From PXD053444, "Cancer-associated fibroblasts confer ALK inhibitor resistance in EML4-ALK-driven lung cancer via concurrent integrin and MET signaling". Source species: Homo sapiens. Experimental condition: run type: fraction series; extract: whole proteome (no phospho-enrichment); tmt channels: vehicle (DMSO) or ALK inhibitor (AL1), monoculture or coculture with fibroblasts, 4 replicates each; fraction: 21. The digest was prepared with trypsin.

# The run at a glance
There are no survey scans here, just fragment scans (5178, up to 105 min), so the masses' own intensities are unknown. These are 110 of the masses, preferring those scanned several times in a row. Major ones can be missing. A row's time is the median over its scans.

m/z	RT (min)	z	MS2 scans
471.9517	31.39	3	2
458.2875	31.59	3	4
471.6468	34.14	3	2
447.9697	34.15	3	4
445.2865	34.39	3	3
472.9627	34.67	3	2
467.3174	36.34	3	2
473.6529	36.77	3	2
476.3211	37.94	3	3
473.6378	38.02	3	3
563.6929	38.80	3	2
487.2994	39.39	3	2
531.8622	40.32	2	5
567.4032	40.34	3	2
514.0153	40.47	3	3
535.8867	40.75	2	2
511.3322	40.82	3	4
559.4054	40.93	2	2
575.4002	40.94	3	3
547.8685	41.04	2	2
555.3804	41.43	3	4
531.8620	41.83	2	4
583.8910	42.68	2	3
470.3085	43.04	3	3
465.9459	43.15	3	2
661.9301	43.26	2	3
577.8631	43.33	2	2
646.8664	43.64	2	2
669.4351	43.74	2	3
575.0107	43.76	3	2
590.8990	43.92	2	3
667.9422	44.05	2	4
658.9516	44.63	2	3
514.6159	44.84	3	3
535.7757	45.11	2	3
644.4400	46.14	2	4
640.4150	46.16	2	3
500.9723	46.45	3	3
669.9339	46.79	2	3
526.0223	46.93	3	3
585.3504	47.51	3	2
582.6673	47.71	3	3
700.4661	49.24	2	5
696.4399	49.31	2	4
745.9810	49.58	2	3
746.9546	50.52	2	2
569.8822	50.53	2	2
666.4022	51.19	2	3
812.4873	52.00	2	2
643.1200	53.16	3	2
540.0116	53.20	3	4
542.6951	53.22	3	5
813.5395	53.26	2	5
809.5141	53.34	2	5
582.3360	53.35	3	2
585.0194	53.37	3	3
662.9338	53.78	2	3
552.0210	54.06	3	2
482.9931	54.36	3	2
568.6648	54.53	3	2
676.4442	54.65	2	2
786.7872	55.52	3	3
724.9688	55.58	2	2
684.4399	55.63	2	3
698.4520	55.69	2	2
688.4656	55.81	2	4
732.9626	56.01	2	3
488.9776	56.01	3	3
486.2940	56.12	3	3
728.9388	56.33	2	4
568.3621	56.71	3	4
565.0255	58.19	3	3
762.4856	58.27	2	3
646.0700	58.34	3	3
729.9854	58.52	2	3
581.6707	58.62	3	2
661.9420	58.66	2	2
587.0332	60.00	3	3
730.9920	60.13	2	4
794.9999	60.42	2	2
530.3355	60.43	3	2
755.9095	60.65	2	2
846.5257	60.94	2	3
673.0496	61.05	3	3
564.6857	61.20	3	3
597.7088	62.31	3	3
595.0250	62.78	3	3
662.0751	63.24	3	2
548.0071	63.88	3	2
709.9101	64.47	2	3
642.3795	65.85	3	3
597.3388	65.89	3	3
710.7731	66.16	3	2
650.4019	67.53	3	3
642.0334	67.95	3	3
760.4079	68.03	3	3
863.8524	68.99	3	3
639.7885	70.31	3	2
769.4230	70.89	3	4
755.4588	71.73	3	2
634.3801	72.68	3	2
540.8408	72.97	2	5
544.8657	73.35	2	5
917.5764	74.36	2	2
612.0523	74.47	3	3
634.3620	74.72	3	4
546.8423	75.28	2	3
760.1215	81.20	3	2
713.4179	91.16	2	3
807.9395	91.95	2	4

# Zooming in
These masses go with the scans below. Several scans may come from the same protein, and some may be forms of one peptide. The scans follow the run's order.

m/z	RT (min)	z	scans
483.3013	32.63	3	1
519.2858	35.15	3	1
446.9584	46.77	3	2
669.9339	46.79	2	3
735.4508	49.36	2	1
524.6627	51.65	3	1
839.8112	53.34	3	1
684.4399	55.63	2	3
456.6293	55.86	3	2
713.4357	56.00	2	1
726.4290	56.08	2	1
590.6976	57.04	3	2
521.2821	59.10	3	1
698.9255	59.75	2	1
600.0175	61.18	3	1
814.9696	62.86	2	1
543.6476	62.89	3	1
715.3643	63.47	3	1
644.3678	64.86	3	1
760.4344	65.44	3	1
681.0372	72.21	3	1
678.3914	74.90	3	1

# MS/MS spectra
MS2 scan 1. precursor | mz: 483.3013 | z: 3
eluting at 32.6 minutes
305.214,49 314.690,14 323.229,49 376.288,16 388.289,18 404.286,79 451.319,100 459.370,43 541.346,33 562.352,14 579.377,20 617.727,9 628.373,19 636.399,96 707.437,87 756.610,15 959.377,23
Candidate peptides:
1. [+304.2071]-VHSLAGQK[+304.2071], confident, 99%
Source protein: Partitioning defective 3 homolog B (PARD3B, Q8TEW8)
Annotated peaks: 305.214 (tag ion), 314.690 (b3^2), 376.288 (a1), 404.286 (b1), 451.319 (y1), 541.346 (b2), 562.352 (y2-NH3), 579.377 (y2), 628.373 (b3), 636.399 (y3), 707.437 (y4)

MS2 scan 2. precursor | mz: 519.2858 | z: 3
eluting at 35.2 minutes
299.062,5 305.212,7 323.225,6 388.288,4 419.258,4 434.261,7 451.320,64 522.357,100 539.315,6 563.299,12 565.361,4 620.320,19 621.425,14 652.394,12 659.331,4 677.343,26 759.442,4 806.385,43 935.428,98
Candidate peptides:
1. [+304.2071]-EEGGEEVAK[+304.2071], confident, 99%
Source protein: Band 4.1-like protein 3 (EPB41L3, Q9Y2J2)
Annotated peaks: 305.212 (tag ion), 434.261 (b1), 451.320 (y1), 522.357 (y2), 563.299 (b2), 620.320 (b3), 621.425 (y3), 659.331 (b4-H2O), 677.343 (b4), 806.385 (b5), 935.428 (b6)

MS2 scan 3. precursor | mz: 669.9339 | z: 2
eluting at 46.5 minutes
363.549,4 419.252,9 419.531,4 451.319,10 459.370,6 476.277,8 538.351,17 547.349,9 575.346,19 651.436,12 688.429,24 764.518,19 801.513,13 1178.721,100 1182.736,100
Candidate peptides:
1. [+304.2071]-NGVILSK[+304.2071], confident, 99%
Source protein: Transgelin (TAGLN, Q01995)
Annotated peaks: 419.252 (b1), 451.319 (y1), 476.277 (b2), 538.351 (y2), 547.349 (a3), 575.346 (b3), 651.436 (y3), 688.429 (b4), 764.518 (y4), 801.513 (b5)

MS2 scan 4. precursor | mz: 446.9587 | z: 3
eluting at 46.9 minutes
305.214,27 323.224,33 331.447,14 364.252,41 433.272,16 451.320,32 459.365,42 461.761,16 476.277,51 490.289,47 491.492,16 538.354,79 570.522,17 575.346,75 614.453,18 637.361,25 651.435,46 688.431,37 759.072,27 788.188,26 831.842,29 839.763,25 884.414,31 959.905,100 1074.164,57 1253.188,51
The same neutral mass as scan 3, in a different charge state and at about the same time. The peaks in common include that scan's b2, b3, b4, y1, y2 and y3.
Candidate peptides:
1. [+304.2071]-NGVILSK[+304.2071], confident, 98%
Source protein: Transgelin (TAGLN, Q01995)
Annotated peaks: 305.214 (tag ion), 451.320 (y1), 476.277 (b2), 538.354 (y2), 575.346 (b3), 651.435 (y3), 688.431 (b4)

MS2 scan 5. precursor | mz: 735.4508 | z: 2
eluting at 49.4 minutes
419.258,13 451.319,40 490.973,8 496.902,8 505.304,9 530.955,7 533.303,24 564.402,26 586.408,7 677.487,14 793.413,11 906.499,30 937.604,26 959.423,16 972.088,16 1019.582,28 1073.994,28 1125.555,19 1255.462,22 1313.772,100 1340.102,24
Candidate peptides:
1. [+304.2071]-NNPYLIK[+304.2071], confident, 99%
Source protein: Protein VAC14 homolog (VAC14, Q08AM6)
Annotated peaks: 419.258 (b1), 451.319 (y1), 505.304 (a2), 533.303 (b2), 564.402 (y2), 677.487 (y3), 793.413 (b4), 906.499 (b5), 937.604 (y5), 1019.582 (b6)

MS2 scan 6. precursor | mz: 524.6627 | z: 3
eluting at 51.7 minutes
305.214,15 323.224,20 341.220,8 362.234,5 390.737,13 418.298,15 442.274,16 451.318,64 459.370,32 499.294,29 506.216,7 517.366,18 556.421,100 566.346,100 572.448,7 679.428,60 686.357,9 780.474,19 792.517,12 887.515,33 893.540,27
Candidate peptides:
1. [+304.2071]-HGPLALIDK[+304.2071], confident, 99%
Source protein: Glutamine--fructose-6-phosphate aminotransferase [isomerizing] 2 (GFPT2, O94808)
Annotated peaks: 305.214 (tag ion), 390.737 (b5^2), 442.274 (b1), 451.318 (y1), 499.294 (b2), 566.346 (y2), 679.428 (y3), 780.474 (b5), 792.517 (y4), 893.540 (b6)

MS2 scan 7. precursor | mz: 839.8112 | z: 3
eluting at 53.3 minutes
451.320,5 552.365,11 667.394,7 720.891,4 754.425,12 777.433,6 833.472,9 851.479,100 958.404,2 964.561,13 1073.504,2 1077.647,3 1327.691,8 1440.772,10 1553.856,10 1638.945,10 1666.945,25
Candidate peptides:
1. [+304.2071]-TRTFNTSTGGLLLPSDTK[+304.2071], fairly confident, 90%
Source protein: X-ray repair cross-complementing protein 6 (XRCC6, P12956)
Annotated peaks: 451.320 (y1), 552.365 (y2), 667.394 (y3), 720.891 (b11^2), 754.425 (y4), 777.433 (b12^2), 833.472 (y5-H2O), 851.479 (y5), 964.561 (y6), 1077.647 (y7), 1327.691 (b10), 1440.772 (b11), 1553.856 (b12), 1638.945 (a13), 1666.945 (b13)

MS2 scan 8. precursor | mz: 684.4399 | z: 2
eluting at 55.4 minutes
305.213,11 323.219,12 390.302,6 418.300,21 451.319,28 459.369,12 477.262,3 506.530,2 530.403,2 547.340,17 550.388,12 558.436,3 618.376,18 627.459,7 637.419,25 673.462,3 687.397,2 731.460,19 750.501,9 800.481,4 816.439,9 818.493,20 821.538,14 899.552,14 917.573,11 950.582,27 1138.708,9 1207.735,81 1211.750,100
Candidate peptides:
1. [+304.2071]-LEALSVK[+304.2071], confident, 99%
Source protein: Ran-specific GTPase-activating protein (RANBP1, P43487) (or a close relative)
Annotated peaks: 305.213 (tag ion), 390.302 (a1), 418.300 (b1), 451.319 (y1), 547.340 (b2), 550.388 (y2), 618.376 (b3), 637.419 (y3), 731.460 (b4), 750.501 (y4), 800.481 (b5-H2O), 818.493 (b5), 821.538 (y5), 899.552 (b6-H2O), 950.582 (y6)

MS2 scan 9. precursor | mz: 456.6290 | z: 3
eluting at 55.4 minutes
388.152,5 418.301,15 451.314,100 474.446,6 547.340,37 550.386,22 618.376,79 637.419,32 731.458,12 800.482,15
The same neutral mass as scan 8, in a different charge state and at about the same time. Shared peaks include scan 8's b1, b2, b3, b4, y1, y2 and y3.
Candidate peptides:
1. [+304.2071]-LEALSVK[+304.2071], confident, 99%
Source protein: Ran-specific GTPase-activating protein (RANBP1, P43487) (or a close relative)
Annotated peaks: 418.301 (b1), 451.314 (y1), 547.340 (b2), 550.386 (y2), 618.376 (b3), 637.419 (y3), 731.458 (b4), 800.482 (b5-H2O)

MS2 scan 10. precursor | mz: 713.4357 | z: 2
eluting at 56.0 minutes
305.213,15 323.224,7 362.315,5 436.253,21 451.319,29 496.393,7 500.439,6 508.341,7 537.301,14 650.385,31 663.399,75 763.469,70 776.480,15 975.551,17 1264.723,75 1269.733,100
Candidate peptides:
1. [+304.2071]-MTILPDK[+304.2071], confident, 98%
Source protein: Synaptotagmin-11 (SYT11, Q9BT88)
Annotated peaks: 305.213 (tag ion), 436.253 (b1), 451.319 (y1), 537.301 (b2), 650.385 (b3), 663.399 (y3), 763.469 (b4), 776.480 (y4), 975.551 (b6)

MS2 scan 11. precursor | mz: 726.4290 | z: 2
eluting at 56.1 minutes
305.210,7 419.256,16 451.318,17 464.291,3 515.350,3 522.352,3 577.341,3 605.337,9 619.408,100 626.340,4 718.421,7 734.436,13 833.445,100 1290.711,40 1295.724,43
Candidate peptides:
1. [+304.2071]-NWLDPAK[+304.2071], confident, 99%
Source protein: Band 4.1-like protein 3 (EPB41L3, Q9Y2J2) (or a close relative)
Annotated peaks: 419.256 (b1), 451.318 (y1), 522.352 (y2), 577.341 (a2), 605.337 (b2), 619.408 (y3), 718.421 (b3), 734.436 (y4), 833.445 (b4)

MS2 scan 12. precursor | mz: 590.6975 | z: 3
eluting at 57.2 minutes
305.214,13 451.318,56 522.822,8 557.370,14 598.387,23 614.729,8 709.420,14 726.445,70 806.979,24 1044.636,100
Candidate peptides:
1. [+304.2071]-RILELDQFK[+304.2071], fairly confident, 90%
Source protein: X-ray repair cross-complementing protein 6 (XRCC6, P12956)
Annotated peaks: 305.214 (tag ion), 451.318 (y1), 522.822 (b6^2), 557.370 (b2-NH3), 598.387 (y2), 709.420 (y3-NH3), 726.445 (y3), 1044.636 (b6)

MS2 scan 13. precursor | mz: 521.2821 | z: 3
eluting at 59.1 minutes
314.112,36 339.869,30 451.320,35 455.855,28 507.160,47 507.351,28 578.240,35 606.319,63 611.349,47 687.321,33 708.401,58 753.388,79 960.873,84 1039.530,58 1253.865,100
Candidate peptides:
1. [+304.2071]-WDFTPC[+57.0215]K[+304.2071], confident, 99%
Source protein: V-type proton ATPase catalytic subunit A (ATP6V1A, P38606)
Annotated peaks: 451.320 (y1), 606.319 (b2), 611.349 (y2), 708.401 (y3), 753.388 (b3)

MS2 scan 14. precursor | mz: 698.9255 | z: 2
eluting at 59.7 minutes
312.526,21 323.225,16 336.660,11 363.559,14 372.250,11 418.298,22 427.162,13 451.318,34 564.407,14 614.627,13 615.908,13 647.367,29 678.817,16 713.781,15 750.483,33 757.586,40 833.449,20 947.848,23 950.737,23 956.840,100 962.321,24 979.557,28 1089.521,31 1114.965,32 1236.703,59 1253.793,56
Candidate peptides:
1. [+304.2071]-LDGGWLK[+304.2071], fairly confident, 90%
Source protein: ATP-binding cassette sub-family A member 2 (ABCA2, Q9BZC7)
Annotated peaks: 418.298 (b1), 451.318 (y1), 564.407 (y2), 647.367 (b4), 750.483 (y3), 833.449 (b5), 979.557 (y6)

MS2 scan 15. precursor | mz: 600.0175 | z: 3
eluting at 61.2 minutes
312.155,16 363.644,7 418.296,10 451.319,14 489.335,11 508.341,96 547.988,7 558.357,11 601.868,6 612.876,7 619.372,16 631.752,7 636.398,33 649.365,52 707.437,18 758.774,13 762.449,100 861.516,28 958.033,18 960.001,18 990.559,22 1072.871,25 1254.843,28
Candidate peptides:
1. [+304.2071]-LAC[+57.0215]IVETAQGK[+304.2071], confident, 99%
Source protein: ATP-dependent RNA helicase DHX29 (DHX29, Q7Z478)
Annotated peaks: 418.296 (b1), 451.319 (y1), 489.335 (b2), 508.341 (y2), 619.372 (y3-NH3), 636.398 (y3), 649.365 (b3), 707.437 (y4), 762.449 (b4), 861.516 (b5), 990.559 (b6)

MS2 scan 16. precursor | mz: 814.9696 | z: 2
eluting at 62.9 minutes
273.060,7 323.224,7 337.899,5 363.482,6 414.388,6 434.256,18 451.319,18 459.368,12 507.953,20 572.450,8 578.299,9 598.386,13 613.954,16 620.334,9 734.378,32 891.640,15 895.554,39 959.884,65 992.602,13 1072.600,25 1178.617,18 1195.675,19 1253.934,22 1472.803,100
Candidate peptides:
1. [+304.2071]-EWNPSLFK[+304.2071], confident, 98%
Source protein: Multidrug resistance-associated protein 1 (ABCC1, P33527)
Annotated peaks: 434.256 (b1), 451.319 (y1), 598.386 (y2), 620.334 (b2), 734.378 (b3), 895.554 (y5), 1178.617 (b7), 1195.675 (y7)

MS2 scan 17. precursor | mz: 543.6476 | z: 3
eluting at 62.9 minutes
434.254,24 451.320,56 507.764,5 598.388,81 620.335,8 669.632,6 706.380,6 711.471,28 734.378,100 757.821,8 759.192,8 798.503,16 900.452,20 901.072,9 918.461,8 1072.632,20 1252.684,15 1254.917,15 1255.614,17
The same neutral mass as scan 16, at another charge and at about the same time. Shared peaks include that scan's b1, b2, b3, y1 and y2.
Candidate peptides:
1. [+304.2071]-EWNPSLFK[+304.2071], confident, 99%
Source protein: Multidrug resistance-associated protein 1 (ABCC1, P33527)
Annotated peaks: 434.254 (b1), 451.320 (y1), 598.388 (y2), 620.335 (b2), 706.380 (a3), 711.471 (y3), 734.378 (b3), 798.503 (y4), 900.452 (b5-H2O), 918.461 (b5)

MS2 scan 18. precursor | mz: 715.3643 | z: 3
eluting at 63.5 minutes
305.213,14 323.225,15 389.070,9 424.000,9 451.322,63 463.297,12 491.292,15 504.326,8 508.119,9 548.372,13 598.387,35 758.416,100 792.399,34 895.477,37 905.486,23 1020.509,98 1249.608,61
Candidate peptides:
1. [+304.2071]-WWDLDTQHC[+57.0215]FK[+304.2071], confident, 99%
Source protein: WD repeat-containing protein 3 (WDR3, Q9UNX4)
Annotated peaks: 305.213 (tag ion), 451.322 (y1), 463.297 (a1), 491.292 (b1), 598.387 (y2), 758.416 (y3), 792.399 (b3), 895.477 (y4), 905.486 (b4), 1020.509 (b5), 1249.608 (b7)

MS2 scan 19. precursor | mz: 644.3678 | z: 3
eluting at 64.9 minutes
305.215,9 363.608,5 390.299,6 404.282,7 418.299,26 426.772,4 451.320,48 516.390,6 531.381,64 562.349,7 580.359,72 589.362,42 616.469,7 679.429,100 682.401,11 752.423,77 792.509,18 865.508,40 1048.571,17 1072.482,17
Candidate peptides:
1. [+304.2071]-VGQYLNC[+57.0215]IVEK[+304.2071], confident, 99%
Source protein: Protein RRP5 homolog (PDCD11, Q14690)
Annotated peaks: 305.215 (tag ion), 404.282 (b1), 451.320 (y1), 562.349 (y2-H2O), 580.359 (y2), 589.362 (b3), 679.429 (y3), 752.423 (b4), 792.509 (y4), 865.508 (b5), 1048.571 (y6-H2O)

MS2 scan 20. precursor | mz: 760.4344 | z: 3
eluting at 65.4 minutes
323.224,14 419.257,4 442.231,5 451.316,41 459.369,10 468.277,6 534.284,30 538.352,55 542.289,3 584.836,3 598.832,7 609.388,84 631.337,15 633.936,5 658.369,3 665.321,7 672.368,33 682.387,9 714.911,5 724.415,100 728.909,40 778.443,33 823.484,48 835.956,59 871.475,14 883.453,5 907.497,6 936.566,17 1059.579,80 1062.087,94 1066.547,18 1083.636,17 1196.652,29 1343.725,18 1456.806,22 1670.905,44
Candidate peptides:
1. [+304.2071]-YSGRDSLIFLVDASK[+304.2071], confident, 99%
Source protein: X-ray repair cross-complementing protein 6 (XRCC6, P12956)
Annotated peaks: 442.231 (b5^2), 451.316 (y1), 468.277 (b1), 538.352 (y2), 542.289 (b7^2), 598.832 (b8^2), 609.388 (y3), 672.368 (b9^2), 724.415 (y4), 728.909 (b10^2), 778.443 (b11^2), 823.484 (y5), 835.956 (b12^2), 871.475 (b13^2), 883.453 (b5), 936.566 (y6), 1066.547 (b7-NH3), 1083.636 (y7), 1196.652 (b8), 1343.725 (b9), 1456.806 (b10), 1670.905 (b12)

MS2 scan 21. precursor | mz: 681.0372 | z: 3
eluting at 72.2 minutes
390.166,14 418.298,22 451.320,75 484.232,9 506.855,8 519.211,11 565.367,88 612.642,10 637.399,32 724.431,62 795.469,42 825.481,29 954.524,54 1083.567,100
Candidate peptides:
1. [+304.2071]-IFPYEEYASWK[+304.2071], confident, 99%
Source protein: TGF-beta receptor type-2 (TGFBR2, P37173)
Annotated peaks: 390.166 (internal PYE), 418.298 (b1), 451.320 (y1), 519.211 (internal PYEE), 565.367 (b2), 637.399 (y2), 724.431 (y3), 795.469 (y4), 825.481 (b4), 954.524 (b5), 1083.567 (b6)

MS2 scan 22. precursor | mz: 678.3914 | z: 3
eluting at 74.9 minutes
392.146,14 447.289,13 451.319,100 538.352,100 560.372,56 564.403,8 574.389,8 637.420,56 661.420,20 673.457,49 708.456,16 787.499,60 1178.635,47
Candidate peptides:
1. [+304.2071]-AALLNFDEFAVSK[+304.2071], confident, 99%
Source protein: FH1/FH2 domain-containing protein 1 (FHOD1, Q9Y613)
Annotated peaks: 392.146 (internal FDE), 447.289 (b2), 451.319 (y1), 538.352 (y2), 560.372 (b3), 637.420 (y3), 673.457 (b4), 708.456 (y4), 787.499 (b5), 1178.635 (b8)

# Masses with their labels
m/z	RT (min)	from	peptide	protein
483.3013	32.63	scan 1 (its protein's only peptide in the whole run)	[+304.2071]-VHSLAGQK[+304.2071]	PARD3B (rests on one peptide)
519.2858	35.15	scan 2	[+304.2071]-EEGGEEVAK[+304.2071]	EPB41L3
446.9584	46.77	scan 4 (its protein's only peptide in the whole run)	[+304.2071]-NGVILSK[+304.2071]	TAGLN (rests on one peptide)
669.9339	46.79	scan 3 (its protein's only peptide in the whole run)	[+304.2071]-NGVILSK[+304.2071]	TAGLN (rests on one peptide)
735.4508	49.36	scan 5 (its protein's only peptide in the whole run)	[+304.2071]-NNPYLIK[+304.2071]	VAC14 (rests on one peptide)
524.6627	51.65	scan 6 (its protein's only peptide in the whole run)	[+304.2071]-HGPLALIDK[+304.2071]	GFPT2 (rests on one peptide)
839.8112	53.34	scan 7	[+304.2071]-TRTFNTSTGGLLLPSDTK[+304.2071]	XRCC6
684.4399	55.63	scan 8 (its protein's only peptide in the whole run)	[+304.2071]-LEALSVK[+304.2071]	RANBP1 (or a close relative) (rests on one peptide)
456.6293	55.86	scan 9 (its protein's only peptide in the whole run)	[+304.2071]-LEALSVK[+304.2071]	RANBP1 (or a close relative) (rests on one peptide)
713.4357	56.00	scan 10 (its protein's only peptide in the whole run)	[+304.2071]-MTILPDK[+304.2071]	SYT11 (rests on one peptide)
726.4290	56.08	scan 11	[+304.2071]-NWLDPAK[+304.2071]	EPB41L3 (or a close relative)
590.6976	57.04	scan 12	[+304.2071]-RILELDQFK[+304.2071]	XRCC6
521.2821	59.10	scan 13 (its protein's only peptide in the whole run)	[+304.2071]-WDFTPC[+57.0215]K[+304.2071]	ATP6V1A (rests on one peptide)
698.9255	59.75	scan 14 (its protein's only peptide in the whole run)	[+304.2071]-LDGGWLK[+304.2071]	ABCA2 (rests on one peptide)
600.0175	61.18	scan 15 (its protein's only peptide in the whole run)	[+304.2071]-LAC[+57.0215]IVETAQGK[+304.2071]	DHX29 (rests on one peptide)
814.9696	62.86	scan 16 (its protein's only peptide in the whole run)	[+304.2071]-EWNPSLFK[+304.2071]	ABCC1 (rests on one peptide)
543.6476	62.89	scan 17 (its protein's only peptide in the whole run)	[+304.2071]-EWNPSLFK[+304.2071]	ABCC1 (rests on one peptide)
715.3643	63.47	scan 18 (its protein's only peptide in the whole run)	[+304.2071]-WWDLDTQHC[+57.0215]FK[+304.2071]	WDR3 (rests on one peptide)
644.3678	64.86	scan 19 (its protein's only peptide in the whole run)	[+304.2071]-VGQYLNC[+57.0215]IVEK[+304.2071]	PDCD11 (rests on one peptide)
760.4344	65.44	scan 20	[+304.2071]-YSGRDSLIFLVDASK[+304.2071]	XRCC6
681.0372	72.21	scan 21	[+304.2071]-IFPYEEYASWK[+304.2071]	TGFBR2
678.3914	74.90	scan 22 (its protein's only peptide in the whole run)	[+304.2071]-AALLNFDEFAVSK[+304.2071]	FHOD1 (rests on one peptide)

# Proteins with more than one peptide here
- Scans 2 and 11: 2 peptides of Band 4.1-like protein 3 (EPB41L3, Q9Y2J2). These scans cover residues 163-169 and 903-911 of its 1087 residues. 1 of the peptides could also come from a close relative.
- Scans 7, 12 and 20: 3 peptides of X-ray repair cross-complementing protein 6 (XRCC6, P12956). These scans cover residues 32-46, 115-123 and 300-317 of its 609 residues.